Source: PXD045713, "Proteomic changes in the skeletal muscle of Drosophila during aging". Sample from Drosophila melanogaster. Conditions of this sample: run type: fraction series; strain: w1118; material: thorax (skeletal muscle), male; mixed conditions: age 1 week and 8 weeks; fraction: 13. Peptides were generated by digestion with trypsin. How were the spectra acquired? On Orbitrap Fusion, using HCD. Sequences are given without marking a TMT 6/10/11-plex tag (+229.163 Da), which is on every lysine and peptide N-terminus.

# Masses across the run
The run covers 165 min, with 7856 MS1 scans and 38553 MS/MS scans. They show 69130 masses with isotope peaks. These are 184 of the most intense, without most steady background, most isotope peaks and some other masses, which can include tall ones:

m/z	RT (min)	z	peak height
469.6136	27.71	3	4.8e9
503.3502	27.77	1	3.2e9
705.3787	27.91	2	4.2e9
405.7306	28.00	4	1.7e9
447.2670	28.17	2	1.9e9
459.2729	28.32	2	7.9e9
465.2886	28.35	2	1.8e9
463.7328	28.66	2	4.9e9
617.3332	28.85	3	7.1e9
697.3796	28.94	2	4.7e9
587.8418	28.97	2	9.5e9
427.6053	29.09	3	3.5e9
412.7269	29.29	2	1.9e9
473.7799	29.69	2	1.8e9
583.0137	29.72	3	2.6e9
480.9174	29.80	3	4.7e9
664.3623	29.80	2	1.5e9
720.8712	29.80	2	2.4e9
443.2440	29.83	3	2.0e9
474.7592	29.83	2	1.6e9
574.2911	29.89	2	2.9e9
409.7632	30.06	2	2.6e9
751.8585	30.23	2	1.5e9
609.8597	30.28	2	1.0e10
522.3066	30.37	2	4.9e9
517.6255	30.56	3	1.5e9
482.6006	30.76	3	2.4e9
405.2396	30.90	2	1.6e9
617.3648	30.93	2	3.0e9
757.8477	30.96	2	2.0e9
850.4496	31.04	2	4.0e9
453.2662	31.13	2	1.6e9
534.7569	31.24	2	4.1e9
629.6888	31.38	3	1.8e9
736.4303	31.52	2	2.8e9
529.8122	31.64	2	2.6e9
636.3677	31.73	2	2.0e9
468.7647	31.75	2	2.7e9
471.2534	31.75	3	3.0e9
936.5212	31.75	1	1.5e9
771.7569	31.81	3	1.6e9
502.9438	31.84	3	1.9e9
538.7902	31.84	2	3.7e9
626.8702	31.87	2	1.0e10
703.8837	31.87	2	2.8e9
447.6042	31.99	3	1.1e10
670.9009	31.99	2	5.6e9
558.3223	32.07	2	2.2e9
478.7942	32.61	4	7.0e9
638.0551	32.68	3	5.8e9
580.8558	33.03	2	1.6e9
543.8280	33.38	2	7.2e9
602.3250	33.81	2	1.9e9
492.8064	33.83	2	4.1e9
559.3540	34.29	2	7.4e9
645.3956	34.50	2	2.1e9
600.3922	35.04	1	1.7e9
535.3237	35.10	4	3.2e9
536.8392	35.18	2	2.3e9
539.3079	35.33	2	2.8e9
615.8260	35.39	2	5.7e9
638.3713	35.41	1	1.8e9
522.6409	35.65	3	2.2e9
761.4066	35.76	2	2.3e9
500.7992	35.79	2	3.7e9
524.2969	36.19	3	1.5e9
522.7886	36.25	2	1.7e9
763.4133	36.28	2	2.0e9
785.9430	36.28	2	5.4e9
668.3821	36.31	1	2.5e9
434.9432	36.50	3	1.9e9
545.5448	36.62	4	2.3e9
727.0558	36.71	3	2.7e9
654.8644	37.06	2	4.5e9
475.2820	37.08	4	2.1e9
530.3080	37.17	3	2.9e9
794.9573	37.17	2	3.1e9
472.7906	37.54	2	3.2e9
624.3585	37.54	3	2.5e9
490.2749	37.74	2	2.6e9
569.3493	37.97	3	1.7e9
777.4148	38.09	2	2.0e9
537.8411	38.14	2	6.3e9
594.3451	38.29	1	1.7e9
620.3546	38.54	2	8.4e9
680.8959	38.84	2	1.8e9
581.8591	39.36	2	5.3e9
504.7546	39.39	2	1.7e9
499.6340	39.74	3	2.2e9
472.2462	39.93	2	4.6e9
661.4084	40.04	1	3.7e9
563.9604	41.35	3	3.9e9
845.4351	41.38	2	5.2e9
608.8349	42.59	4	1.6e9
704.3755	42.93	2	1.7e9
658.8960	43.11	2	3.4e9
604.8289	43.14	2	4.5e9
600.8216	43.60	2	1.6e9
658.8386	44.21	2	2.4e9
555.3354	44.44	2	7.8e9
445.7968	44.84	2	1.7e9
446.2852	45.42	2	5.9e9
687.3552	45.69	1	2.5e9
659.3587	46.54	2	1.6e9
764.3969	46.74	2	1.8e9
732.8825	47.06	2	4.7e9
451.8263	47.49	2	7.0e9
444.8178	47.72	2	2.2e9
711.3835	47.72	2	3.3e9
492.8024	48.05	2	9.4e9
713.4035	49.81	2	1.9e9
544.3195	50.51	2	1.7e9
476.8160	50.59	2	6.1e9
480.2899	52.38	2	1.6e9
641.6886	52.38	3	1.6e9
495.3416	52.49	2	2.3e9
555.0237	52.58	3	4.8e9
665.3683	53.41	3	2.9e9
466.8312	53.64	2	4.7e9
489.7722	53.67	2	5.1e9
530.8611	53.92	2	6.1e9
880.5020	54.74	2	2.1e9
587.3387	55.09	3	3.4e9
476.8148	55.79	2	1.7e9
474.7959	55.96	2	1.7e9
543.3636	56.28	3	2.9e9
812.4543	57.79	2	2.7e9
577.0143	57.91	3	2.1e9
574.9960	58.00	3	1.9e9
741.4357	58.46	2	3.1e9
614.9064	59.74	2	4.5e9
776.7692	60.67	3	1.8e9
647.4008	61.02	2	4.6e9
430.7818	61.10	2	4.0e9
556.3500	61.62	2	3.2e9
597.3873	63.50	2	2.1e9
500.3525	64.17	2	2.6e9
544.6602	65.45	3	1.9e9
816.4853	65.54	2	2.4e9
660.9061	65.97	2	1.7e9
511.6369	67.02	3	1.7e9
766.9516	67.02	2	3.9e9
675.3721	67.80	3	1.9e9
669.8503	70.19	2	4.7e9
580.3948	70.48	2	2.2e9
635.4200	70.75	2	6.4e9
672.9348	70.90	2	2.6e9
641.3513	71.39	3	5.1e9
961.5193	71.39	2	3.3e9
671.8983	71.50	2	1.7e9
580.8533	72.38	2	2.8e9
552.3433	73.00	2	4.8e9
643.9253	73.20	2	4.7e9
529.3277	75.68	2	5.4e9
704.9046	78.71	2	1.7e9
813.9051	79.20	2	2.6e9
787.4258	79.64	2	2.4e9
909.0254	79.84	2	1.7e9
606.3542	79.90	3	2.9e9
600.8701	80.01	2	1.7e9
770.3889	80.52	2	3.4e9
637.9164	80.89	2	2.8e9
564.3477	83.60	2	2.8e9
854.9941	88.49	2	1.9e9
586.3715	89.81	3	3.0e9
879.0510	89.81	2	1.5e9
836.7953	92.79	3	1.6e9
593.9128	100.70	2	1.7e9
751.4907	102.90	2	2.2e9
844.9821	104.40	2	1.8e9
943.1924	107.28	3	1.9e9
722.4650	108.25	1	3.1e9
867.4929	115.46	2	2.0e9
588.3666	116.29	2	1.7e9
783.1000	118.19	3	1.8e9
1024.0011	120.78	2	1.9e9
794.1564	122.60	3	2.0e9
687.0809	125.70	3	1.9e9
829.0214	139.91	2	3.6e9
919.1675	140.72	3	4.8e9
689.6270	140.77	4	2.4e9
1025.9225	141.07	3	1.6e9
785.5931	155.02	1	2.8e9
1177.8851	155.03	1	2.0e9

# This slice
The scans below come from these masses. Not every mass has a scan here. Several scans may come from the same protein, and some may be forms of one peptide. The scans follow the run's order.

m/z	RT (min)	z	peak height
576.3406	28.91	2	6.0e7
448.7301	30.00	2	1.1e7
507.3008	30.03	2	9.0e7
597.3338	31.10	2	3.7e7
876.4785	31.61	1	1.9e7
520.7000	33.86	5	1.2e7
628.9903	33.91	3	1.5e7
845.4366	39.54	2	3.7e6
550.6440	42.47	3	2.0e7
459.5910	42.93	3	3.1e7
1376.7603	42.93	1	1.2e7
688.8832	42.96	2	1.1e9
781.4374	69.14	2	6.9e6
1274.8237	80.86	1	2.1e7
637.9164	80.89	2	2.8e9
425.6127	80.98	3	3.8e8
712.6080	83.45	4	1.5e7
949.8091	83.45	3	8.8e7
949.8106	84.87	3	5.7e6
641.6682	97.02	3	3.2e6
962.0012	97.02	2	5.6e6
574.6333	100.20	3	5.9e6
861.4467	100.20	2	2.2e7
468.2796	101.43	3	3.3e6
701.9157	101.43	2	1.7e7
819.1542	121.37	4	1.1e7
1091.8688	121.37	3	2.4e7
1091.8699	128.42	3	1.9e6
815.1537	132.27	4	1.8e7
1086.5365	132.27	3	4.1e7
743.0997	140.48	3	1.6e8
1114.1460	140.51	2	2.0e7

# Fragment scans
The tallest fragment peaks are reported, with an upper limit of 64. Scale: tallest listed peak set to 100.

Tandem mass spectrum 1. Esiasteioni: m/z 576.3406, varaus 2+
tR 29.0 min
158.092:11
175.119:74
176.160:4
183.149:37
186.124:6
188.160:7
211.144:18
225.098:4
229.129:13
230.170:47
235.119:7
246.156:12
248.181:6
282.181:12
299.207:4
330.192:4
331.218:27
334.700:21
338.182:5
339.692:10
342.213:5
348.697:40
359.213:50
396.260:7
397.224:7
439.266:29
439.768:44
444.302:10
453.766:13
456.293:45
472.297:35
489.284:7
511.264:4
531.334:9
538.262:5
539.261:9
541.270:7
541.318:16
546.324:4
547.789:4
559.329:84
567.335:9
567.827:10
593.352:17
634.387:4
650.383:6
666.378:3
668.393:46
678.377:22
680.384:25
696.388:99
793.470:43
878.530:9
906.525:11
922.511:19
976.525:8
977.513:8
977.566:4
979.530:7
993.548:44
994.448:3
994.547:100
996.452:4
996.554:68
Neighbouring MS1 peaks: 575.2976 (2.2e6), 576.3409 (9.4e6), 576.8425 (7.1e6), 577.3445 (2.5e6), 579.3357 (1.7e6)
Ions assigned: y1 175.119, y2 246.156, y4 456.293, y5 593.352, y6 680.384, y7 793.470, b1 359.213, b2 472.297, b3 559.329, b4 696.388, b4^2 348.697, b5^2 397.224, b6 906.525, b6^2 453.766, b7 977.566, b7^2 489.284, y1-NH3 158.092, y2-NH3 229.129, y3-NH3 342.213, y4-NH3 439.266, b3-H2O 541.318, b4-H2O 678.377, b4-H2O^2 339.692, a1 331.218, a2 444.302, a3 531.334, a4 668.393, a6 878.530, precursor-H2O^2 567.335, precursor-NH3^2 567.827, internal PI-CO 183.149, internal PI 211.144, internal SH 225.098, internal HP 235.119, internal PIA 282.181, internal LSH 338.182, whole tag 230.170
Peptide call: ELSHPIAR
P(correct): 0.99
From: GM14349p (anon-WO0153538.36, Q9VAC1)

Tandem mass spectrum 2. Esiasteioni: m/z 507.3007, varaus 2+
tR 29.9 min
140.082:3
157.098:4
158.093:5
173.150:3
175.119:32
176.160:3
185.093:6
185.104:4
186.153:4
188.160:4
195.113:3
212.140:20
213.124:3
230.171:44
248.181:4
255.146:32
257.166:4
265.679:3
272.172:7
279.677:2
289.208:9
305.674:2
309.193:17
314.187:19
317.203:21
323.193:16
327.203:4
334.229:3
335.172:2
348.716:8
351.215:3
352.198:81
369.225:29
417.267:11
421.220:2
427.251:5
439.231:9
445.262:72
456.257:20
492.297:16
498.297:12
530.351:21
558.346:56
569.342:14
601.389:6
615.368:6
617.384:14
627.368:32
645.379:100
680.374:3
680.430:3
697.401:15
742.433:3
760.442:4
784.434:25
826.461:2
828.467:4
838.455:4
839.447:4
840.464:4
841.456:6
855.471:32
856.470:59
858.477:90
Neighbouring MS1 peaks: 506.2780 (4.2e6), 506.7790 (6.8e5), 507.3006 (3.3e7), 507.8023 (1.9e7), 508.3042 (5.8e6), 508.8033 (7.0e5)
Ions assigned: y1 175.119, y2 272.172, y3 369.225, y4 456.257, y5 569.342, y6 697.401, b1 317.203, b2 445.262, b3 558.346, b4 645.379, b5 742.433, y1-NH3 158.093, y2-NH3 255.146, y3-H2O 351.215, y3-NH3 352.198, y4-NH3 439.231, y6-NH3 680.374, b2-H2O 427.251, b4-H2O 627.368, a1 289.208, a2 417.267, a3 530.351, a4 617.384, precursor-H2O^2 498.297, internal SP-CO 157.098, internal SP 185.093, internal PP 195.113, whole tag 230.171
Peptide call: SQISPPR
P(correct): 0.99
From: MIP04709p (CG14439-RA, C3KGN5)

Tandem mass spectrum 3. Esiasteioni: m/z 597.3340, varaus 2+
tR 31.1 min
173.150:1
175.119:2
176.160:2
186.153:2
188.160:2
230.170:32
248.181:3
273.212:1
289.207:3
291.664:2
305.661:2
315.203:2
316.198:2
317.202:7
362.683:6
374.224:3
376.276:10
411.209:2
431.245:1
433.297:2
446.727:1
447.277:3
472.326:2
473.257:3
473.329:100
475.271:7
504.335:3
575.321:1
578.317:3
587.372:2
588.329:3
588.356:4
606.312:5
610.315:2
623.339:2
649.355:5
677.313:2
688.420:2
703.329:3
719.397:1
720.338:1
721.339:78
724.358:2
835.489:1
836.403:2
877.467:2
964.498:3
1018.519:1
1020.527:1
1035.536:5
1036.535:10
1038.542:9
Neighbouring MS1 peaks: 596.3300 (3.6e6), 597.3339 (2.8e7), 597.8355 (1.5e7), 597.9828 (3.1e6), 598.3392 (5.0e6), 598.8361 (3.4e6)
Ions assigned: y1 376.276, y2 473.329, y3 588.356, y4 719.397, y6 877.467, b1 317.202, b2 374.224, b3 475.271, b4 606.312, b5 721.339, b5-H2O 703.329, a1 289.207, a3 447.277, a4 578.317, precursor-H2O^2 588.329, whole tag 230.170
Peptide call: SGTMDPK
P(correct): 0.99
From: Tyrosine-protein kinase Src42A (Src42A, Q9V9J3)

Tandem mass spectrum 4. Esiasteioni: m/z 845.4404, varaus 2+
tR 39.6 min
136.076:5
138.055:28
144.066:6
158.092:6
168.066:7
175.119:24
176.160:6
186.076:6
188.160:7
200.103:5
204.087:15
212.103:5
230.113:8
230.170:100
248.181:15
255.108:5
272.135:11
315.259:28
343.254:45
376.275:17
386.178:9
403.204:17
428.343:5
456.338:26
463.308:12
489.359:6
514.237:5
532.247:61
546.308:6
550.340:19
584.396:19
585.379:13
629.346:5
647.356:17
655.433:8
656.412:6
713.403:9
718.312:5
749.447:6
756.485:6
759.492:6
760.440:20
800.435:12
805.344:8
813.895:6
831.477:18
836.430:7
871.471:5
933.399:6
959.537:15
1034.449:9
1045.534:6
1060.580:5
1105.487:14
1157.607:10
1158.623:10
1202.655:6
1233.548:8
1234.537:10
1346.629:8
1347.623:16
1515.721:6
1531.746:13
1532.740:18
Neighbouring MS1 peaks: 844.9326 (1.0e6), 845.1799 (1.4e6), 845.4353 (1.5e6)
Ions assigned: y1 175.119, y3 403.204, y4 532.247, y6 718.312, y7 805.344, y8 933.399, y9 1034.449, y10 1105.487, y11 1234.537, y12 1347.623, b1 343.254, b2 456.338, b3 585.379, b4 656.412, b9 1158.623, y1-NH3 158.092, y2-NH3 272.135, y3-NH3 386.178, y4-H2O 514.237, a1 315.259, a2 428.343, precursor-H2O^2 836.430, internal TQ-H2O 212.103, internal TQ 230.113, whole tag 230.170
Peptide call: LLEATQSADENNR
P(correct): 0.90
From: Tropomyosin-2 (Tm2, P09491)

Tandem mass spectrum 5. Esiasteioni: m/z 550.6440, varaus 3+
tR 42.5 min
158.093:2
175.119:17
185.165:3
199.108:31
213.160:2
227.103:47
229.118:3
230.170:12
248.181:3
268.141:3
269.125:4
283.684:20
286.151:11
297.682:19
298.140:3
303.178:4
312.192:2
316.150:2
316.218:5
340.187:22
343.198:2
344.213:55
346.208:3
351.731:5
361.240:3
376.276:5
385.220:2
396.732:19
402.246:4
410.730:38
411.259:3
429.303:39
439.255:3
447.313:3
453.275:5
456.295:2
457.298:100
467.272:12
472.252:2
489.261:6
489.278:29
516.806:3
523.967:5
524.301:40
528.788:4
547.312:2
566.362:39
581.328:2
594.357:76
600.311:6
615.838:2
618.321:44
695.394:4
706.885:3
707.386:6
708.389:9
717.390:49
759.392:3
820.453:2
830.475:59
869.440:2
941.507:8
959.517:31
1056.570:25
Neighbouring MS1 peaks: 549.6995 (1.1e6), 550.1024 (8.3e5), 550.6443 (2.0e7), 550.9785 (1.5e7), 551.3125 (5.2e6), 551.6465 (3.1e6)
Ions assigned: y1 175.119, y2 303.178, y3 402.246, y4 489.278, y5 618.321, y6 717.390, y7 830.475, y8 959.517, y9 1056.570, y9^2 528.788, b1 344.213, b2 457.298, b3 594.357, b3^2 297.682, b4^2 346.208, b5 820.453, b5^2 410.730, b6^2 467.272, b7^2 516.806, b8^2 581.328, y1-NH3 158.093, y2-NH3 286.151, y3-NH3 385.220, y4-NH3 472.252, y5-H2O 600.311, y8-H2O 941.507, b9-H2O^2 615.838, a1 316.218, a2 429.303, a3 566.362, internal LV-CO 185.165, internal PE-CO 199.108, internal LV 213.160, internal PE 227.103, internal VE 229.118, internal VES-H2O 298.140, internal VES 316.150, internal PEL 340.187, internal PELV 439.255, whole tag 230.170
Peptide call: NLHPELVESVQR
P(correct): 0.99
From: GH01794p (Rcd5, Q9VZJ3)

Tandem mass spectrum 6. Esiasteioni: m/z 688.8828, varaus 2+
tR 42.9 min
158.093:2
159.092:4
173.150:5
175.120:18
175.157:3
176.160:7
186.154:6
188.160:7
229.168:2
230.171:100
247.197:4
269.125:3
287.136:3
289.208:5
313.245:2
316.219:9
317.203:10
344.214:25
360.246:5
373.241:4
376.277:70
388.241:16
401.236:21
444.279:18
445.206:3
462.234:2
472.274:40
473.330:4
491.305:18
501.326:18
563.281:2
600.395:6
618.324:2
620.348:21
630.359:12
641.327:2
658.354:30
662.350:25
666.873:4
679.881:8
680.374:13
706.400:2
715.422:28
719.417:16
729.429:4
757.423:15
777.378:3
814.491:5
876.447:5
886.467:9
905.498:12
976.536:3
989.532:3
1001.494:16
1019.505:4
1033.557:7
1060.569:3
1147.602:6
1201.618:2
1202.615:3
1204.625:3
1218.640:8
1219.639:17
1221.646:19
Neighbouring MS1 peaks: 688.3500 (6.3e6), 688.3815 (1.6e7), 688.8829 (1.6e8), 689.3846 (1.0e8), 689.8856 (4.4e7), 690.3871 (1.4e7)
Ions assigned: y1 376.277, y2 491.305, y3 620.348, y4 719.417, y5 905.498, y6 976.536, y7 1033.557, b1 344.214, b2 401.236, b3 472.274, b4 658.354, b5 757.423, b6 886.467, b7 1001.494, b4-NH3 641.327, a1 316.219, a2 373.241, a3 444.279, a4 630.359, a5 729.429, precursor-H2O^2 679.881, precursor-NH3^2 680.374, immonium W 159.092, whole tag 230.171
Peptide call: NGAWVEDK
P(correct): 0.99
From: Trehalose 6-phosphate phosphatase (Tpp, C9QPE7)

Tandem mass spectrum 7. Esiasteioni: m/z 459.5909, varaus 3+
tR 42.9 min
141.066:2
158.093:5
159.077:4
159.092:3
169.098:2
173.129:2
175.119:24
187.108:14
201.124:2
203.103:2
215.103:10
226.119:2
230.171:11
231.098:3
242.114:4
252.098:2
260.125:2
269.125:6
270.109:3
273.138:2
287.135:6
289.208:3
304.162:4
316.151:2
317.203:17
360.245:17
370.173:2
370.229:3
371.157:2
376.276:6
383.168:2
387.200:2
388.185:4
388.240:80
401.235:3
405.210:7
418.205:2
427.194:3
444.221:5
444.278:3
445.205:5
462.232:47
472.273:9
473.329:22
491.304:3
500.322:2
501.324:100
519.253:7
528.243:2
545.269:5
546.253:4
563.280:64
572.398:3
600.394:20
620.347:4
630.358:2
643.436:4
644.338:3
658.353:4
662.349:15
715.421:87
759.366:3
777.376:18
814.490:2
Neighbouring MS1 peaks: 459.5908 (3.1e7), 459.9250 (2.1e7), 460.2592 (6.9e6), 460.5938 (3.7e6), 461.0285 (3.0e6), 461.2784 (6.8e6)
Same neutral mass as scan 6, in a different charge state and at about the same time. The peaks in common include scan 6's b2, b3, b4, y1, y2 and y3.
Ions assigned: y1 376.276, y2 491.304, y3 620.347, b2 401.235, b3 472.273, b4 658.353, a3 444.278, a4 630.358, immonium W 159.092, whole tag 230.171
Peptide call: NGAWVEDK
P(correct): 0.90
From: Trehalose 6-phosphate phosphatase (Tpp, C9QPE7)

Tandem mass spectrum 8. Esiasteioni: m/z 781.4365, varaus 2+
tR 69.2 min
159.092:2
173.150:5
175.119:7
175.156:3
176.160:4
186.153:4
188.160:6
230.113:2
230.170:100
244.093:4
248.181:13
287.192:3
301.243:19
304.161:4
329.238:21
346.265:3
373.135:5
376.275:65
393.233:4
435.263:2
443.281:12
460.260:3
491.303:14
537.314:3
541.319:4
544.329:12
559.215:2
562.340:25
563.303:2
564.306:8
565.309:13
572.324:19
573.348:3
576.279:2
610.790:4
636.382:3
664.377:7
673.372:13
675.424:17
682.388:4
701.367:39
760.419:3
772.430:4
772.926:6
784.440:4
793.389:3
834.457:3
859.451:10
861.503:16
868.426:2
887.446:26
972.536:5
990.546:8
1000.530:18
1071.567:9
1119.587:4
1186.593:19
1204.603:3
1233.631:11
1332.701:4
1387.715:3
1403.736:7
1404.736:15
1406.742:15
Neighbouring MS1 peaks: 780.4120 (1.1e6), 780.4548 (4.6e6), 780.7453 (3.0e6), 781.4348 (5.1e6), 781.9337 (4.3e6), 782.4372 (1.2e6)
Ions assigned: y1 376.275, y2 491.303, y3 562.340, y4 675.424, y5 861.503, b4 701.367, b5 887.446, b6 1000.530, b7 1071.567, b8 1186.593, y3-H2O 544.329, a4 673.372, a5 859.451, a6 972.536, precursor-H2O^2 772.430, precursor-NH3^2 772.926, immonium W 159.092, whole tag 230.170
Peptide call: EINDWIADK
P(correct): 0.80
From: CG6687 protein (CG6687, A4VA01), if the peptide is right

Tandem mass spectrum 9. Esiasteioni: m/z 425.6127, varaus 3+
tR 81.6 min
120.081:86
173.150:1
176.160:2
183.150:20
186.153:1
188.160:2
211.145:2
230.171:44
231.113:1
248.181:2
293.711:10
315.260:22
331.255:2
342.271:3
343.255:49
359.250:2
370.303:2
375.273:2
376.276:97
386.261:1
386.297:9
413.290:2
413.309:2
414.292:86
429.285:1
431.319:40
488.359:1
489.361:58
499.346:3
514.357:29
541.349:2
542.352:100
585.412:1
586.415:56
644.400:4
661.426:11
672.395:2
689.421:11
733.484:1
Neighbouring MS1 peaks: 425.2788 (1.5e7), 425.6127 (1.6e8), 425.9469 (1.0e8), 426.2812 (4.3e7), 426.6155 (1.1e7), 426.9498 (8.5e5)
Ions assigned: y1 376.276, y2 489.361, y3 586.415, y3^2 293.711, y4 733.484, b1 343.255, b2 414.292, b3 542.352, b4 689.421, y1-NH3 359.250, b4-NH3 672.395, a1 315.260, a2 386.297, a3 514.357, a4 661.426, internal PI-CO 183.150, internal PI 211.145, immonium F 120.081, whole tag 230.171
Peptide call: IAQFPIK
P(correct): 0.99
From: Reduction of Rh1, isoform A (roh, Q0E8X7)

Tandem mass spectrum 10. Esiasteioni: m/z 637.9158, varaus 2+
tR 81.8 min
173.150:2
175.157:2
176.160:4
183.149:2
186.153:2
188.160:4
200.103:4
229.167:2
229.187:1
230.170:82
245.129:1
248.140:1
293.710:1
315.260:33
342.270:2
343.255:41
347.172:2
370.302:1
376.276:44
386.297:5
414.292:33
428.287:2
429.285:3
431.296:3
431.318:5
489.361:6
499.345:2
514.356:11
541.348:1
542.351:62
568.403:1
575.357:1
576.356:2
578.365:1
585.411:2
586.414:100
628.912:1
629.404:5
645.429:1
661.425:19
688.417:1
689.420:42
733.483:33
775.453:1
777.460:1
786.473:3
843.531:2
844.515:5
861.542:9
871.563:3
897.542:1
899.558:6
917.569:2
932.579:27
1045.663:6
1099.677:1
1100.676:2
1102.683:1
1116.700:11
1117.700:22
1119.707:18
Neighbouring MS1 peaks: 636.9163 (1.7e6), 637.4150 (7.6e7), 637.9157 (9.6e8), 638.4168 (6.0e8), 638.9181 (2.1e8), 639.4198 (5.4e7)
The same neutral mass as scan 9, in a different charge state and at about the same time. Recurring here: scan 9's b1, b2, b3, b4, y1, y2, y3 and y4.
Ions assigned: y1 376.276, y2 489.361, y3 586.414, y4 733.483, y5 861.542, y6 932.579, b1 343.255, b2 414.292, b3 542.351, b4 689.420, b5 786.473, b6 899.558, y3-H2O 568.403, y5-NH3 844.515, a1 315.260, a2 386.297, a3 514.356, a4 661.425, a6 871.563, precursor-H2O^2 628.912, precursor-NH3^2 629.404, internal AQ 200.103, internal FP 245.129, internal AQF 347.172, whole tag 230.170
Peptide call: IAQFPIK
P(correct): 0.99
From: Reduction of Rh1, isoform A (roh, Q0E8X7)

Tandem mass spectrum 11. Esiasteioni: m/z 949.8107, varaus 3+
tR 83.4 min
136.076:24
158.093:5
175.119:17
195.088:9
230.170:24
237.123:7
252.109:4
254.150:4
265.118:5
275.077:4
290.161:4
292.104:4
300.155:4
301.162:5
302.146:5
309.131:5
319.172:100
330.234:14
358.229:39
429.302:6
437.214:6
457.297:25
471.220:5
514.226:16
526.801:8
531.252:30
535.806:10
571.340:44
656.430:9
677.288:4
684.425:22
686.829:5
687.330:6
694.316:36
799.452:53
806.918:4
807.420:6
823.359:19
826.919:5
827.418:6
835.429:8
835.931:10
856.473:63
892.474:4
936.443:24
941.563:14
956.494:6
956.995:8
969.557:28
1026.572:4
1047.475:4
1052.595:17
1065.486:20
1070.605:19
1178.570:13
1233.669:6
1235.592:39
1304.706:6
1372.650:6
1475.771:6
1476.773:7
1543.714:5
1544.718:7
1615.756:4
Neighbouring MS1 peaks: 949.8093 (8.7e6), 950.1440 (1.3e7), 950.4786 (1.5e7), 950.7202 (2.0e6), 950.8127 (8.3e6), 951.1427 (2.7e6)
Ions assigned: y1 175.119, y3 319.172, y5 531.252, y6 694.316, y7 823.359, y8 936.443, y9 1065.486, y10 1178.570, y11 1235.592, y12 1372.650, y12^2 686.829, y14 1543.714, b1 358.229, b2 457.297, b3 571.340, b4 684.425, b5 799.452, b6 856.473, b7 969.557, b8 1070.605, b9 1233.669, b10 1304.706, b12 1475.771, b13^2 806.918, b14^2 835.429, b16^2 956.494, y1-NH3 158.093, y3-H2O 301.162, y3-NH3 302.146, y5-NH3 514.226, y6-NH3 677.288, y9-H2O 1047.475, b8-H2O 1052.595, b14-NH3^2 826.919, a1 330.234, a2 429.302, a4 656.430, a7 941.563, internal HG 195.088, internal TY-CO 237.123, internal NH 252.109, internal TY 265.118, internal GLE 300.155, internal GNH 309.131, internal HGLE 437.214, immonium Y 136.076, whole tag 230.170, y12^2 13C 687.330, b13^2 13C 807.420, b14-NH3^2 13C 827.418, b14^2 13C 835.931, b16^2 13C 956.995, b12 13C 1476.773, y14 13C 1544.718
Peptide call: QVNIDGITYAGNHGLEIEYPDGSR
P(correct): 0.99
From: Trehalose 6-phosphate phosphatase (Tpp, C9QPE7)

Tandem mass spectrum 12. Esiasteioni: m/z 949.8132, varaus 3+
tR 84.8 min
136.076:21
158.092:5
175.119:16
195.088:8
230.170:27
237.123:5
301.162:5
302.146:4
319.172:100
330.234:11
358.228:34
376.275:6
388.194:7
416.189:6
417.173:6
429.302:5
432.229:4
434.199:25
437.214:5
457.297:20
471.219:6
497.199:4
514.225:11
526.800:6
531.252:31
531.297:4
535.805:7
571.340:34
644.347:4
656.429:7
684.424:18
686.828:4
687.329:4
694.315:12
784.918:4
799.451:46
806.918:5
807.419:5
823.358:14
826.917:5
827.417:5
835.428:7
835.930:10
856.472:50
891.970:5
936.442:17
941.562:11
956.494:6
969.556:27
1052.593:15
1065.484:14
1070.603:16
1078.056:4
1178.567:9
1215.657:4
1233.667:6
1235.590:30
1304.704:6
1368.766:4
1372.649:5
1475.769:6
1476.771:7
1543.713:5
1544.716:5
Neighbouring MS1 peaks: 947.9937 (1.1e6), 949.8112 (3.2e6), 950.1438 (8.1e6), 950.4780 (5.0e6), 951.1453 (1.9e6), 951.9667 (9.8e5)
The same precursor as scan 11. The peaks in common include that scan's y7, y8, y9, y10, y11, y12, y12^2 and y14.
Ions assigned: y1 175.119, y3 319.172, y4 434.199, y5 531.252, y6 694.315, y7 823.358, y8 936.442, y9 1065.484, y10 1178.567, y11 1235.590, y12 1372.649, y12^2 686.828, y14 1543.713, b1 358.228, b2 457.297, b3 571.340, b4 684.424, b5 799.451, b6 856.472, b7 969.556, b8 1070.603, b9 1233.667, b10 1304.704, b12 1475.769, b13^2 806.918, b14^2 835.428, b15^2 891.970, b16^2 956.494, y1-NH3 158.092, y3-H2O 301.162, y3-NH3 302.146, y4-H2O 416.189, y4-NH3 417.173, y5-NH3 514.225, b8-H2O 1052.593, b9-H2O 1215.657, b14-NH3^2 826.917, a1 330.234, a2 429.302, a4 656.429, a7 941.562, internal HG 195.088, internal HGLE 437.214, immonium Y 136.076, whole tag 230.170, y12^2 13C 687.329, b13^2 13C 807.419, b14-NH3^2 13C 827.417, b14^2 13C 835.930, b12 13C 1476.771, y14 13C 1544.716
Peptide call: QVNIDGITYAGNHGLEIEYPDGSR
P(correct): 0.99
From: Trehalose 6-phosphate phosphatase (Tpp, C9QPE7)

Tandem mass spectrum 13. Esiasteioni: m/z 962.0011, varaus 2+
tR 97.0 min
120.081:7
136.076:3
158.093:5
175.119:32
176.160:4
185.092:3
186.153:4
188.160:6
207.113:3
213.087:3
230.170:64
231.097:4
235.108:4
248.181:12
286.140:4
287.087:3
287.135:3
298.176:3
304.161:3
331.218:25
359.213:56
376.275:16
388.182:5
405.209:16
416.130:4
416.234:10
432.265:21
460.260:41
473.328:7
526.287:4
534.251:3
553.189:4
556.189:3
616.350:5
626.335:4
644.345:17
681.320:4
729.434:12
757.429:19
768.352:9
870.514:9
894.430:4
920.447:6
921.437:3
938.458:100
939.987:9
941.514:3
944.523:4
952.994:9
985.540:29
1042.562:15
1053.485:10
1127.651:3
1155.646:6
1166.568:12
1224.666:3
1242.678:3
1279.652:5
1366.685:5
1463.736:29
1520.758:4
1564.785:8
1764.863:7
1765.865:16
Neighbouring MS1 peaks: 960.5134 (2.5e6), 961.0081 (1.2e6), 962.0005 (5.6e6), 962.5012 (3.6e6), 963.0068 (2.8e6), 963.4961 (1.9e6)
Ions assigned: y1 175.119, y2 304.161, y3 405.209, y4 534.251, y5 681.320, y6 768.352, y8 938.458, y9 1053.485, y10 1166.568, y11 1279.652, y12 1366.685, y13 1463.736, y14 1564.785, b1 359.213, b2 460.260, b4 644.345, b5 757.429, b6 870.514, b7 985.540, b8 1042.562, b9 1155.646, b10 1242.678, y1-NH3 158.093, y2-NH3 287.135, y3-NH3 388.182, y8-H2O 920.447, y8-NH3 921.437, b4-H2O 626.335, b10-H2O 1224.666, a1 331.218, a2 432.265, a4 616.350, a5 729.434, a9 1127.651, precursor-H2O^2 952.994, internal PS 185.092, internal SF-CO 207.113, internal ET-H2O 213.087, internal ET 231.097, internal SF 235.108, internal TPS 286.140, internal PSI 298.176, internal PSILD 526.287, immonium F 120.081, whole tag 230.170
Peptide call: ETPSILDGISFETER
P(correct): 0.99
From: Cyclin-K (CycK, Q961D1)

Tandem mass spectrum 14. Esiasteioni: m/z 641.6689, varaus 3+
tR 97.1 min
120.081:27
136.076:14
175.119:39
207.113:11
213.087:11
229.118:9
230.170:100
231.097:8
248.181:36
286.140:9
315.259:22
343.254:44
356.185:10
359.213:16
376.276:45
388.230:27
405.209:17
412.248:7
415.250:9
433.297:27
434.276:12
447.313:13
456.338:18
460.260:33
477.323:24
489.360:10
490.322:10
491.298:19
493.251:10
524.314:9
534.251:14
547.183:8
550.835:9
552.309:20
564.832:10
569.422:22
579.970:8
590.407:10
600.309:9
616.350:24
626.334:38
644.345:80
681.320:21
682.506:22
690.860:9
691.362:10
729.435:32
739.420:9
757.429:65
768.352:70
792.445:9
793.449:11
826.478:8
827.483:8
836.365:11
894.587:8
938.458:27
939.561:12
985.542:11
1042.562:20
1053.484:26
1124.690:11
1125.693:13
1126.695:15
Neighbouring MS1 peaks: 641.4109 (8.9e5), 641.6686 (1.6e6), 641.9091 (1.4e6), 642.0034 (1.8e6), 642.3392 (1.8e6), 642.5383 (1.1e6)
Same neutral mass as scan 13, at another charge and at about the same time. Shared peaks include that scan's b8, y1, y3, y4, y5, y6, y8 and y9.
Ions assigned: y1 175.119, y3 405.209, y4 534.251, y5 681.320, y6 768.352, y8 938.458, y9 1053.484, b1 359.213, b2 460.260, b4 644.345, b5 757.429, b7 985.542, b8 1042.562, b4-H2O 626.334, b5-H2O 739.420, a4 616.350, a5 729.435, internal TPS 286.140, immonium F 120.081, whole tag 230.170
Peptide call: ETPSILDGISFETER
P(correct): 0.99
From: Cyclin-K (CycK, Q961D1)

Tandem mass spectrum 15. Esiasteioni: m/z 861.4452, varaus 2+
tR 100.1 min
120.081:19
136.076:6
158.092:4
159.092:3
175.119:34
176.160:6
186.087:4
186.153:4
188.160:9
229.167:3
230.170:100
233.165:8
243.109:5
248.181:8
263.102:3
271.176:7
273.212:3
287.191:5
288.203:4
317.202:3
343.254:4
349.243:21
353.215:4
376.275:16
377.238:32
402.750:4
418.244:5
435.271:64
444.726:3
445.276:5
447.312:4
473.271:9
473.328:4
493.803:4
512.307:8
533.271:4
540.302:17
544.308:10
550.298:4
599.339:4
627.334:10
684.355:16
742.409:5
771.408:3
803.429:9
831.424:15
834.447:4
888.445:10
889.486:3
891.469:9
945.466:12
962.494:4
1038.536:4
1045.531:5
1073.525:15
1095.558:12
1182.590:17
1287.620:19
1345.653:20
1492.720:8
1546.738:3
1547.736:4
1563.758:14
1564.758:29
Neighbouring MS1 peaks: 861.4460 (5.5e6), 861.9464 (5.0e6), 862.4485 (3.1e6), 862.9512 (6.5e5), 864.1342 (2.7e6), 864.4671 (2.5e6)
Ions assigned: y1 175.119, y2 288.203, y3 435.271, y4 550.298, y7 834.447, y8 891.469, y9 1038.536, y10 1095.558, y11 1182.590, y12 1345.653, b1 377.238, b2 540.302, b3 627.334, b4 684.355, b5 831.424, b6 888.445, b7 945.466, b8 1073.525, b10 1287.620, y1-NH3 158.092, y2-NH3 271.176, y3-NH3 418.244, y4-NH3 533.271, a1 349.243, a2 512.307, a3 599.339, a5 803.429, a8 1045.531, internal GQ 186.087, internal GGQ 243.109, internal DF 263.102, immonium F 120.081, immonium Y 136.076, whole tag 230.170
Peptide call: FYSGFGGQVDFIR
P(correct): 0.99
From: GM14349p (anon-WO0153538.36, Q9VAC1)

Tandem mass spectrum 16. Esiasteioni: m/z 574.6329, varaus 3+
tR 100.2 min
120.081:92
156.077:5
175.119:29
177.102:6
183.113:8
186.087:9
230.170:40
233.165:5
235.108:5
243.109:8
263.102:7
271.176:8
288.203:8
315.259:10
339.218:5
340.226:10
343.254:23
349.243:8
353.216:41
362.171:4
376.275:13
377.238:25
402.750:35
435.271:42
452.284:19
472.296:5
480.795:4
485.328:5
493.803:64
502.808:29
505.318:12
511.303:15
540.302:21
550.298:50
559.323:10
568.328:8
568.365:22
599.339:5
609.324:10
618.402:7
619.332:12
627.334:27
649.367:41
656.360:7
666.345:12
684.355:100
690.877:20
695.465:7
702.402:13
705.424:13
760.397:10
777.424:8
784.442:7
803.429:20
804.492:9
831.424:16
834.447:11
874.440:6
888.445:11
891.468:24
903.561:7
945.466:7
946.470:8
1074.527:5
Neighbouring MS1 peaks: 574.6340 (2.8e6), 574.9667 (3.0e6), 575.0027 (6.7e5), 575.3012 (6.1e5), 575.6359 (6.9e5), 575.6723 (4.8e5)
Same neutral mass as scan 15, in a different charge state and at about the same time. The peaks in common include that scan's b6, b7, y1, y2, y3, y4, y7 and y8.
Ions assigned: y1 175.119, y2 288.203, y3 435.271, y4 550.298, y5 649.367, y6 777.424, y7 834.447, y8 891.468, b1 377.238, b2 540.302, b3 627.334, b4 684.355, b5 831.424, b6 888.445, b7 945.466, y2-NH3 271.176, y6-NH3 760.397, y8-NH3 874.440, b3-H2O 609.324, b4-H2O 666.345, a1 349.243, a3 599.339, a4 656.360, a5 803.429, internal GQ 186.087, internal DF-CO 235.108, internal GGQ 243.109, internal DF 263.102, internal VDF 362.171, immonium F 120.081, whole tag 230.170, b7 13C 946.470
Peptide call: FYSGFGGQVDFIR
P(correct): 0.99
From: GM14349p (anon-WO0153538.36, Q9VAC1)

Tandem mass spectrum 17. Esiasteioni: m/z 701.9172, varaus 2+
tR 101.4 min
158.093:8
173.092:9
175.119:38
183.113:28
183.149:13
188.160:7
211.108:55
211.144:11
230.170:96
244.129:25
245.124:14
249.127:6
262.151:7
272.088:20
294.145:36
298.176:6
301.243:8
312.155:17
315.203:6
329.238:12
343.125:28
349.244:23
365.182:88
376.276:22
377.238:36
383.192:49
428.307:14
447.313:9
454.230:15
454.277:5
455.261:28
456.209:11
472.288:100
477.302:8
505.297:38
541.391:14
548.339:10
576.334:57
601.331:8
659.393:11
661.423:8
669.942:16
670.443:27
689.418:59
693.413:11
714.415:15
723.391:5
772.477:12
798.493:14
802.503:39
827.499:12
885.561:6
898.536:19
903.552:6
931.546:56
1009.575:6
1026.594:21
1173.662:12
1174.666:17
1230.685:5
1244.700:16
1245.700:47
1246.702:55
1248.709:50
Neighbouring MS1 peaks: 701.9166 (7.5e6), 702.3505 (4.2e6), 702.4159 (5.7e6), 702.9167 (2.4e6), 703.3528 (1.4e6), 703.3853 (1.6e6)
Ions assigned: y1 175.119, y2 262.151, y4 472.288, y5 601.331, y6 714.415, y7 827.499, y8 898.536, y9 1026.594, b1 377.238, b2 505.297, b3 576.334, b4 689.418, b5 802.503, b6 931.546, y1-NH3 158.093, y2-NH3 245.124, y4-H2O 454.277, y4-NH3 455.261, y9-NH3 1009.575, a1 349.244, a2 477.302, a3 548.339, a4 661.423, a6 903.552, internal PL-CO 183.149, internal PL 211.144, internal PLS 298.176, whole tag 230.170
Peptide call: FQAILEPLSR
P(correct): 0.99
From: Relative of woc, isoform C (row, A0A0B4KER0)

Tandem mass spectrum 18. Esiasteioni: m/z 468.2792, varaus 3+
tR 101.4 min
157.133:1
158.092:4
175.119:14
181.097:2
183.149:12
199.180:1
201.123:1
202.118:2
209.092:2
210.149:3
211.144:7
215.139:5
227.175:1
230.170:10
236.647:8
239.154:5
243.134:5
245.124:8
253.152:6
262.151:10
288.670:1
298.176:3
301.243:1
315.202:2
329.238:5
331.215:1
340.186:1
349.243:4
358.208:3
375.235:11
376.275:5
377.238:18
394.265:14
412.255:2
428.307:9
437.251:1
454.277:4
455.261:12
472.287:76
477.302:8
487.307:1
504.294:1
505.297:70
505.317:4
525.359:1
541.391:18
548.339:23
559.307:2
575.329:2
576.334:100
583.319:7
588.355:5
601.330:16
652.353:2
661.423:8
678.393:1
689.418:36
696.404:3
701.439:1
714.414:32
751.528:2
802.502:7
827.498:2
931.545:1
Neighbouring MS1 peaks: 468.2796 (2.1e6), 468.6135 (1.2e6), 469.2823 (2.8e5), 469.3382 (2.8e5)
The same neutral mass as scan 17, at another charge and at about the same time. Recurring here: that scan's b5, b6, y1, y2, y4, y5, y6 and y7.
Ions assigned: y1 175.119, y2 262.151, y3 375.235, y4 472.287, y4^2 236.647, y5 601.330, y6 714.414, y7 827.498, b1 377.238, b2 505.297, b3 576.334, b4 689.418, b5 802.502, b6 931.545, y1-NH3 158.092, y2-NH3 245.124, y3-NH3 358.208, y4-H2O 454.277, y4-NH3 455.261, y5-H2O 583.319, y6-H2O 696.404, b3-NH3 559.307, a1 349.243, a2 477.302, a3 548.339, a4 661.423, internal PL-CO 183.149, internal IL-CO 199.180, internal LS 201.123, internal PL 211.144, internal LE-CO 215.139, internal IL 227.175, internal LE 243.134, internal PLS 298.176, internal LEP 340.186, whole tag 230.170
Peptide call: FQAILEPLSR
P(correct): 0.99
From: Relative of woc, isoform C (row, A0A0B4KER0)

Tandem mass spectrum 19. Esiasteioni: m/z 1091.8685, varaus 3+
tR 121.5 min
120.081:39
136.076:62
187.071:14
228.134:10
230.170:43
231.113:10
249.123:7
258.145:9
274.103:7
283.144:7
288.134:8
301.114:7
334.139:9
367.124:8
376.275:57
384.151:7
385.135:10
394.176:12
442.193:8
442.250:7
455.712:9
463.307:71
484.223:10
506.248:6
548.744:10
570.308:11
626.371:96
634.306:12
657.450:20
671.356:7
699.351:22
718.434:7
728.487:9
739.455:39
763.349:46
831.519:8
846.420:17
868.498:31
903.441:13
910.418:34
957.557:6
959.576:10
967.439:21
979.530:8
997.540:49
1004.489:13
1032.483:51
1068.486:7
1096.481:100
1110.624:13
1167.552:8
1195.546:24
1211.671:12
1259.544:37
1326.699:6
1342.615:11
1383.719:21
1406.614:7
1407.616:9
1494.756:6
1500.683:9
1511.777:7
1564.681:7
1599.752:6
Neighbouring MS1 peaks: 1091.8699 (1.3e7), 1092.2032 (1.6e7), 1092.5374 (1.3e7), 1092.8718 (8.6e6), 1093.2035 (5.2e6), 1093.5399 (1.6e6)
Ions assigned: y1 376.275, y2 463.307, y3 626.371, y4 739.455, y5 868.498, y6 997.540, y7 1110.624, y8 1211.671, y9 1326.699, y10 1383.719, y11 1511.777, b2 506.248, b3 634.306, b4 763.349, b5 910.418, b6 967.439, b7 1096.481, b8 1259.544, b9 1406.614, b11 1564.681, y6-H2O 979.530, y11-NH3 1494.756, b2-CH4SO 442.250, b3-CH4SO 570.308, b4-CH4SO 699.351, b5-CH4SO 846.420, b6-CH4SO 903.441, b7-CH4SO 1032.483, b8-CH4SO 1195.546, b9-CH4SO 1342.615, b11-CH4SO 1500.683, b12-CH4SO 1599.752, a7 1068.486, internal GE 187.071, internal VQ 228.134, internal FT-H2O 231.113, internal FT 249.123, internal TGV 258.145, internal GDT 274.103, internal QGD 301.114, internal EFG 334.139, immonium F 120.081, immonium Y 136.076, whole tag 230.170, b9 13C 1407.616
Peptide call: M(ox)EQEFGEYFTGVVQGDTIEEIYSK
P(correct): 0.99
From: Discs large 1, isoform T (dlg1, M9PJI4)

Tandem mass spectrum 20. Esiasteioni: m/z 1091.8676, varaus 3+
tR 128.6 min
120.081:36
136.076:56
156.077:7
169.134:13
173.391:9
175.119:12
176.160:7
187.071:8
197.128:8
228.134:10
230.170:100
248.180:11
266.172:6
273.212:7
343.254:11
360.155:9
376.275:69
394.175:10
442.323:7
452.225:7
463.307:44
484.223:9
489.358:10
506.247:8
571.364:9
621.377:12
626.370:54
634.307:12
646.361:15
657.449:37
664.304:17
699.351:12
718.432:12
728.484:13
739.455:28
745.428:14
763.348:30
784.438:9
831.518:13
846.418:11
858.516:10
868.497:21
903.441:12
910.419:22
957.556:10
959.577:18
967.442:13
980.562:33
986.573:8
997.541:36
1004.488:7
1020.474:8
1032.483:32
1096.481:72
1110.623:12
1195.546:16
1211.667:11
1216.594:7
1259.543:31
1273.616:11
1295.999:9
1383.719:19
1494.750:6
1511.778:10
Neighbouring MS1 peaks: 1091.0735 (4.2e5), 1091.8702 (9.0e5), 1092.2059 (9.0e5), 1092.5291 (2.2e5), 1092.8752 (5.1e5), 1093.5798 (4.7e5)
The same precursor as scan 19, but 7 min later. Recurring here: scan 19's y3, y4, y5, y6, y7, y8, y10 and y11.
Ions assigned: y1 376.275, y2 463.307, y3 626.370, y4 739.455, y5 868.497, y6 997.541, y7 1110.623, y8 1211.667, y10 1383.719, y11 1511.778, b2 506.247, b3 634.307, b4 763.348, b5 910.419, b6 967.442, b7 1096.481, b8 1259.543, y11-NH3 1494.750, b4-CH4SO 699.351, b5-CH4SO 846.418, b6-CH4SO 903.441, b7-CH4SO 1032.483, b8-CH4SO 1195.546, internal GE 187.071, internal VQ 228.134, immonium F 120.081, immonium Y 136.076, whole tag 230.170
Peptide call: M(ox)EQEFGEYFTGVVQGDTIEEIYSK
P(correct): 0.99
From: Discs large 1, isoform T (dlg1, M9PJI4)

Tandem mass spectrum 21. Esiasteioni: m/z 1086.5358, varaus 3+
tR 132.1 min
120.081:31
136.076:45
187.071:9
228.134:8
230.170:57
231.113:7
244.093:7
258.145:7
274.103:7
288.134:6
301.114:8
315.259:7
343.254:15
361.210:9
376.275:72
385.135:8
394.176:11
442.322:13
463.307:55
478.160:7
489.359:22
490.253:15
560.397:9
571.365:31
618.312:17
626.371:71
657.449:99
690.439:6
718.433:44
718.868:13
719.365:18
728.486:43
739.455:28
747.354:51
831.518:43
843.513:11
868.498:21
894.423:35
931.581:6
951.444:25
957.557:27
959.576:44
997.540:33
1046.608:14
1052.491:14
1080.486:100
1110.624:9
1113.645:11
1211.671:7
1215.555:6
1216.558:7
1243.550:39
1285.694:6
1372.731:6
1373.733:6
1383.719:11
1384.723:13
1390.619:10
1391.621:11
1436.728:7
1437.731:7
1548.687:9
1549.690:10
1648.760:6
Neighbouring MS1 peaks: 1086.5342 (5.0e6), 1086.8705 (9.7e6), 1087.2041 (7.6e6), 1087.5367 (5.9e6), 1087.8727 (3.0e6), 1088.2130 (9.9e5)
Relative to scan 20, this peptide measures about 16.00 Da lighter. Shared peaks include that scan's y2, y3, y4, y5, y6, y7, y8 and y10. Moved by the same mass: scan 20's b2 to 490.253, b3 to 618.312, b4 to 747.354, b5 to 894.423, b6 to 951.444.
Ions assigned: y1 376.275, y2 463.307, y3 626.371, y4 739.455, y5 868.498, y6 997.540, y7 1110.624, y8 1211.671, y10 1383.719, b1 361.210, b2 490.253, b3 618.312, b4 747.354, b5 894.423, b6 951.444, b7 1080.486, b8 1243.550, b9 1390.619, b11 1548.687, a7 1052.491, a8 1215.555, internal GE 187.071, internal VQ 228.134, internal TGV 258.145, internal GDT 274.103, internal QGD 301.114, immonium F 120.081, immonium Y 136.076, whole tag 230.170, a8 13C 1216.558, y10 13C 1384.723, b9 13C 1391.621, b11 13C 1549.690
Peptide call: MEQEFGEYFTGVVQGDTIEEIYSK
P(correct): 0.99
From: Discs large 1, isoform T (dlg1, M9PJI4)

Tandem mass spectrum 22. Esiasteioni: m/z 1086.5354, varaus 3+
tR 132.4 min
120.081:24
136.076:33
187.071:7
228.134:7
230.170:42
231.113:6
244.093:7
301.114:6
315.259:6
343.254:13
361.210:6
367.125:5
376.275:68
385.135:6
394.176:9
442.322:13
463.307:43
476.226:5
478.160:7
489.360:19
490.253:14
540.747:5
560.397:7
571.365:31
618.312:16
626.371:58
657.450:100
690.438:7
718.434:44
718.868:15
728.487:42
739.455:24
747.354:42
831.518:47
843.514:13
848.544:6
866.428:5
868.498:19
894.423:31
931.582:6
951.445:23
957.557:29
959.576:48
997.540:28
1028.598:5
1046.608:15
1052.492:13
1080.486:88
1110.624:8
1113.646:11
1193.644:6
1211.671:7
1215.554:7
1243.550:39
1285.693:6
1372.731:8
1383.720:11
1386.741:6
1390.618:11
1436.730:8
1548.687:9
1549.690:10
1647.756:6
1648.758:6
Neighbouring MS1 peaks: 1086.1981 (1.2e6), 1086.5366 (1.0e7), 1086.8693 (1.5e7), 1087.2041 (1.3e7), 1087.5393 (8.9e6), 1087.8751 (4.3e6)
Same precursor as scan 21 and at about the same time. Shared peaks include that scan's y2, y3, y4, y5, y6, y7, y8 and y10.
Ions assigned: y1 376.275, y2 463.307, y3 626.371, y4 739.455, y5 868.498, y6 997.540, y7 1110.624, y8 1211.671, y10 1383.720, b1 361.210, b2 490.253, b3 618.312, b4 747.354, b5 894.423, b6 951.445, b7 1080.486, b8 1243.550, b9 1390.618, b11 1548.687, b12 1647.756, a5 866.428, a7 1052.492, a8 1215.554, internal GE 187.071, internal VQ 228.134, internal QGD 301.114, immonium F 120.081, immonium Y 136.076, whole tag 230.170, b11 13C 1549.690, b12 13C 1648.758
Peptide call: MEQEFGEYFTGVVQGDTIEEIYSK
P(correct): 0.99
From: Discs large 1, isoform T (dlg1, M9PJI4)

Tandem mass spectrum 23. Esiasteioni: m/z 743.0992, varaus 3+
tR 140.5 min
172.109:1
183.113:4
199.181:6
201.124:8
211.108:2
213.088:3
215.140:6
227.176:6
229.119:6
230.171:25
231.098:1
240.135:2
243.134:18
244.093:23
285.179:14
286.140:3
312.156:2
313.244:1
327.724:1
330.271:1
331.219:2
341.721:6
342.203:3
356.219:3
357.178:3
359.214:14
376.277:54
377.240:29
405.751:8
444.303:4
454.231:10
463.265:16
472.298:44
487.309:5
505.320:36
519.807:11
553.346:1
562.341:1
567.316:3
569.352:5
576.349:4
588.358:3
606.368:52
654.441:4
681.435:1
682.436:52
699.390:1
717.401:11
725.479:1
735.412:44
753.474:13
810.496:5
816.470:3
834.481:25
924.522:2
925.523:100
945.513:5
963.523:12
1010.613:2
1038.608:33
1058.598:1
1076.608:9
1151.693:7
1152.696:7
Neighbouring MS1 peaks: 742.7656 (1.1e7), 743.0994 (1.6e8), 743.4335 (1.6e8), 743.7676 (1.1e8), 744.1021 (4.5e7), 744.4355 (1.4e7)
Ions assigned: y1 376.277, y2 505.320, y3 606.368, y4 735.412, y5 834.481, y6 963.523, y7 1076.608, b1 359.214, b2 472.298, b3 569.352, b4 682.436, b5 753.474, b6 810.496, b7 925.523, b8 1038.608, b9 1151.693, y2-H2O 487.309, y3-H2O 588.358, y4-H2O 717.401, y5-H2O 816.470, y6-H2O 945.513, y7-H2O 1058.598, a1 331.219, a2 444.303, a4 654.441, a5 725.479, a8 1010.613, internal LI-CO 199.181, internal DL-CO 201.124, internal ET-H2O 213.088, internal LE-CO 215.140, internal LI 227.176, internal DL 229.119, internal ET 231.098, internal LE 243.134, internal AGD 244.093, internal GDL 286.140, internal DLI 342.203, internal ILE 356.219, internal LAGD 357.178, internal PLAGD 454.231, internal PLAGDL 567.316, whole tag 230.171, b9 13C 1152.696
Peptide call: ELPLAGDLILEVETEK
P(correct): 0.99
From: RE37995p (mIF2, Q8MS23)

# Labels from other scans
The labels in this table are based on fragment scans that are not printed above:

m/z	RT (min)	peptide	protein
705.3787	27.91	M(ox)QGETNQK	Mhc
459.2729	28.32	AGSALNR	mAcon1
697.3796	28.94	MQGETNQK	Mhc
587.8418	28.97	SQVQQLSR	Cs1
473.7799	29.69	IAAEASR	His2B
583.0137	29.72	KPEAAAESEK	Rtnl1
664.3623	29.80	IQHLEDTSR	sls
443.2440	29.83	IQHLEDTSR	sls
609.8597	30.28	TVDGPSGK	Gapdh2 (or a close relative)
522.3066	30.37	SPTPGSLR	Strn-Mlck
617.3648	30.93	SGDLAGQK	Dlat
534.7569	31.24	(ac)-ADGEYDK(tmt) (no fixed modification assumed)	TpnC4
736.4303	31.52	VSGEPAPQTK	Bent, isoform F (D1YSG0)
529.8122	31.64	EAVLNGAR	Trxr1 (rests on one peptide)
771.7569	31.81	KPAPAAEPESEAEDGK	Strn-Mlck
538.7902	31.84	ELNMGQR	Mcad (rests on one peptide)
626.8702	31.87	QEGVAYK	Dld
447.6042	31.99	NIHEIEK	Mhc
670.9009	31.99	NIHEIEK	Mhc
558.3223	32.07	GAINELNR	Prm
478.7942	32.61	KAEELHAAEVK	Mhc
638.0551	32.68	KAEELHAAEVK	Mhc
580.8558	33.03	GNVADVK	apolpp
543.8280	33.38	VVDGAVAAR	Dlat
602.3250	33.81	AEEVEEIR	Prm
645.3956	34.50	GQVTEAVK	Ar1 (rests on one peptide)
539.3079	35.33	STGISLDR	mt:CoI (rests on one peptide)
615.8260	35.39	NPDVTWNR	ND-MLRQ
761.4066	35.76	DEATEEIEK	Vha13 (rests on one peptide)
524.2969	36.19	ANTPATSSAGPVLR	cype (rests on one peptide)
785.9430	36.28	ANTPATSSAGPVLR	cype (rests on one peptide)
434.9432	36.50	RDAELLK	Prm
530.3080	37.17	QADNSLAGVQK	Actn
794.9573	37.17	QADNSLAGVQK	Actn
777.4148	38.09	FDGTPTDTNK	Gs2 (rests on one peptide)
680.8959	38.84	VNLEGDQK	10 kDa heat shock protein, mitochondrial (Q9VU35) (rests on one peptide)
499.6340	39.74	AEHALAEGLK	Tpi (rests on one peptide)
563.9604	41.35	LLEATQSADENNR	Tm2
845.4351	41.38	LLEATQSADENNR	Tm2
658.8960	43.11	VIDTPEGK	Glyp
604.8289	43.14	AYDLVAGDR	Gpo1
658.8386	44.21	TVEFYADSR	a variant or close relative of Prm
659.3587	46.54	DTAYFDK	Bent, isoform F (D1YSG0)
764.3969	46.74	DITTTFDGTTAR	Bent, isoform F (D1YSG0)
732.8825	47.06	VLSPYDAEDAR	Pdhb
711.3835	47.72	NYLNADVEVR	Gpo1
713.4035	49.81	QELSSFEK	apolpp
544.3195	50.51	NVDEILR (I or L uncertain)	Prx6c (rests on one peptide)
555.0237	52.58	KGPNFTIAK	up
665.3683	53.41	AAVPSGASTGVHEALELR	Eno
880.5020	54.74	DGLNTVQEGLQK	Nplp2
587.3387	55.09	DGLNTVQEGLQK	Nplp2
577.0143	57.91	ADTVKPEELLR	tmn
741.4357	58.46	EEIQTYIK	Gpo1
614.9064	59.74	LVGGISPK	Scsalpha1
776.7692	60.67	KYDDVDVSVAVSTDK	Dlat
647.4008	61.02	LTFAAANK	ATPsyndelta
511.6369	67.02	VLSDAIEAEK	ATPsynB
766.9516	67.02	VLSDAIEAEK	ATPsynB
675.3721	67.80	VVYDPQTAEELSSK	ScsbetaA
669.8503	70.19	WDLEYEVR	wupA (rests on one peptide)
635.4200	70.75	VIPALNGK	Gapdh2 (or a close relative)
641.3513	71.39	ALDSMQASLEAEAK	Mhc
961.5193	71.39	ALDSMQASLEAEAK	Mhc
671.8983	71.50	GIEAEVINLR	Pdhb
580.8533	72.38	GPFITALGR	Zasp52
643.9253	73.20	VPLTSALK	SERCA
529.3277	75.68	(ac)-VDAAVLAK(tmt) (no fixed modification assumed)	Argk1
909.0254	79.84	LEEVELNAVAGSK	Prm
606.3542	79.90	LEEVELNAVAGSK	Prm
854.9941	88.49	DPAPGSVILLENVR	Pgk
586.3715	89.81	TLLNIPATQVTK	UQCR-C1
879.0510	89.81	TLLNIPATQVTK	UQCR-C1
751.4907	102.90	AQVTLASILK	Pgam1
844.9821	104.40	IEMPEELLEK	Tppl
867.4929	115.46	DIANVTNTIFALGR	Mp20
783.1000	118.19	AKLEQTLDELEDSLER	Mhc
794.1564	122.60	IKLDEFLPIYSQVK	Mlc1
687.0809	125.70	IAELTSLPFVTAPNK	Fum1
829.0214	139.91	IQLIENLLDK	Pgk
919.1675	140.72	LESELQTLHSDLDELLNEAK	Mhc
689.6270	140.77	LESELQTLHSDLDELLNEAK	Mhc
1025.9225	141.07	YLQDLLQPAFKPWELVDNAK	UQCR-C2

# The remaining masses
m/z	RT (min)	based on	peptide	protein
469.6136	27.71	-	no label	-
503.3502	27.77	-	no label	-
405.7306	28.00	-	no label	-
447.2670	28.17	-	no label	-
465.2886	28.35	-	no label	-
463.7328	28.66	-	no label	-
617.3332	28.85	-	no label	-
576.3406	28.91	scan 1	ELSHPIAR	GM14349p (Q9VAC1)
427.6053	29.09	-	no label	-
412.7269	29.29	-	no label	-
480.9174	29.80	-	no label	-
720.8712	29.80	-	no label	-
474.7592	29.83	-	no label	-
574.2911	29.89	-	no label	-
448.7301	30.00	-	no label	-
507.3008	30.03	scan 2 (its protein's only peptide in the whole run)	SQISPPR	MIP04709p (C3KGN5) (rests on one peptide)
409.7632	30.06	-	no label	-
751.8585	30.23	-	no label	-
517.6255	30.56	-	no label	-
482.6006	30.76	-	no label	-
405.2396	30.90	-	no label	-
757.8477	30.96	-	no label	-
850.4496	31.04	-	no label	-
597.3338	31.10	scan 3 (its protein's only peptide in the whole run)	SGTMDPK	Src42A (rests on one peptide)
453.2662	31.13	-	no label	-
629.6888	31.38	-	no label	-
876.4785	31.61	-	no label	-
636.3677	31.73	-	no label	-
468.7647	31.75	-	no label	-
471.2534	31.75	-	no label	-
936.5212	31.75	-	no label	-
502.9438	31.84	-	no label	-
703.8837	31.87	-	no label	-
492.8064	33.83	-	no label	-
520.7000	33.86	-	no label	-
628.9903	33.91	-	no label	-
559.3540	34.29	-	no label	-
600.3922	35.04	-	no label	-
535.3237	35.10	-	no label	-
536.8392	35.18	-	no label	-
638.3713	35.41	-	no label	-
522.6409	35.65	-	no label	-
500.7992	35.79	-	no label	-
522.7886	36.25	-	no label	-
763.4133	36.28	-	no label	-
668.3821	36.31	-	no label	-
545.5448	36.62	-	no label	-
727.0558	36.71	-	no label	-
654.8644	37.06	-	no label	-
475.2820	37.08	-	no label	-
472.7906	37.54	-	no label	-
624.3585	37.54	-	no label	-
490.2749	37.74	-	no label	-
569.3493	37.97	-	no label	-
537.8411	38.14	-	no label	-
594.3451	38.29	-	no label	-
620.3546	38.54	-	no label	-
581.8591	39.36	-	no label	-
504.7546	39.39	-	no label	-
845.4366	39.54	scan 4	LLEATQSADENNR	Tm2
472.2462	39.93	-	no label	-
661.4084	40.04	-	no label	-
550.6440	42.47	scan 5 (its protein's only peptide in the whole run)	NLHPELVESVQR	Rcd5 (rests on one peptide)
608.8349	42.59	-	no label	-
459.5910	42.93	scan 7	NGAWVEDK	Tpp
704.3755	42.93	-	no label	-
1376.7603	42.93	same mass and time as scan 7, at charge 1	NGAWVEDK	Tpp
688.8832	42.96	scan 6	NGAWVEDK	Tpp
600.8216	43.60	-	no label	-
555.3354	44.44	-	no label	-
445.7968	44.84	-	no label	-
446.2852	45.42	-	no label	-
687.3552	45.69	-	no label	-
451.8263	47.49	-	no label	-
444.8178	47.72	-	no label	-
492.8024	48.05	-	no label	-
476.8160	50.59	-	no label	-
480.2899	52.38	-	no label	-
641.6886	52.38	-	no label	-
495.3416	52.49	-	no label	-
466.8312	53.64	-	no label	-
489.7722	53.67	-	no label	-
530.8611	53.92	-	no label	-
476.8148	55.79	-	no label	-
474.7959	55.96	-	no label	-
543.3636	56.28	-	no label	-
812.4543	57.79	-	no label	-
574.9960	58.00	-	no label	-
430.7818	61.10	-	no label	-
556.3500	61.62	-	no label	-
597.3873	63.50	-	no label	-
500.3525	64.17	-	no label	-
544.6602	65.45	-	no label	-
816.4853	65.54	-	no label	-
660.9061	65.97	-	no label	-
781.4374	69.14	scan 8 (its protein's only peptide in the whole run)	EINDWIADK (uncertain)	CG6687 protein (A4VA01), if the peptide is right (rests on one peptide)
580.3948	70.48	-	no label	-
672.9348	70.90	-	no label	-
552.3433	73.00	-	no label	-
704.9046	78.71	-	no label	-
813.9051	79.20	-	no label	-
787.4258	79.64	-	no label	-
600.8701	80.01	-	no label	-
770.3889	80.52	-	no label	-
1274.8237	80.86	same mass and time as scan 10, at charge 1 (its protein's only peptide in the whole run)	IAQFPIK	roh (rests on one peptide)
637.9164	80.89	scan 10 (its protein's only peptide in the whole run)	IAQFPIK	roh (rests on one peptide)
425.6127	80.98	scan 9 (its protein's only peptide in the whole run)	IAQFPIK	roh (rests on one peptide)
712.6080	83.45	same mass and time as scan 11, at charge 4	QVNIDGITYAGNHGLEIEYPDGSR	Tpp
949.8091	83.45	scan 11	QVNIDGITYAGNHGLEIEYPDGSR	Tpp
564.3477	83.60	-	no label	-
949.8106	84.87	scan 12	QVNIDGITYAGNHGLEIEYPDGSR	Tpp
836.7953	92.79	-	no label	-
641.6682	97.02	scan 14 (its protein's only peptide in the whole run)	ETPSILDGISFETER	CycK (rests on one peptide)
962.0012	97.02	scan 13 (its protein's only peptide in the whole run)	ETPSILDGISFETER	CycK (rests on one peptide)
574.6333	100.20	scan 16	FYSGFGGQVDFIR	GM14349p (Q9VAC1)
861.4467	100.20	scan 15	FYSGFGGQVDFIR	GM14349p (Q9VAC1)
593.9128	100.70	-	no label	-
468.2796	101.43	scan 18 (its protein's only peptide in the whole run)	FQAILEPLSR	row (rests on one peptide)
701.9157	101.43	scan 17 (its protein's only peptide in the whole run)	FQAILEPLSR	row (rests on one peptide)
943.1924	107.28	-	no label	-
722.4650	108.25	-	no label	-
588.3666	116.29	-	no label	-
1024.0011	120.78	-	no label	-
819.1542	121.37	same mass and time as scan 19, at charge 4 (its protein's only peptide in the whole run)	M(ox)EQEFGEYFTGVVQGDTIEEIYSK	dlg1 (rests on one peptide)
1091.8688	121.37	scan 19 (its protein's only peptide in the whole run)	M(ox)EQEFGEYFTGVVQGDTIEEIYSK	dlg1 (rests on one peptide)
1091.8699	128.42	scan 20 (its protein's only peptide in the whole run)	M(ox)EQEFGEYFTGVVQGDTIEEIYSK	dlg1 (rests on one peptide)
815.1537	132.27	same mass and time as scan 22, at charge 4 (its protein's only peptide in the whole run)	MEQEFGEYFTGVVQGDTIEEIYSK	dlg1 (rests on one peptide)
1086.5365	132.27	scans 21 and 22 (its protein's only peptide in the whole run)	MEQEFGEYFTGVVQGDTIEEIYSK	dlg1 (rests on one peptide)
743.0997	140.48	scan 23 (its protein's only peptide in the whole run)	ELPLAGDLILEVETEK	mIF2 (rests on one peptide)
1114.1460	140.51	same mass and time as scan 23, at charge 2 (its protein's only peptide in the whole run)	ELPLAGDLILEVETEK	mIF2 (rests on one peptide)
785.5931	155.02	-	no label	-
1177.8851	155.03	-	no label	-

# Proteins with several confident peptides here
- Scans 1, 15 and 16: 2 peptides of GM14349p (anon-WO0153538.36, Q9VAC1). These scans cover residues 37-44 and 370-382 of its 477 residues.
- Scans 6, 7, 11 and 12: 2 peptides of Trehalose 6-phosphate phosphatase (Tpp, C9QPE7). These scans cover residues 108-131 and 158-165 of its 296 residues.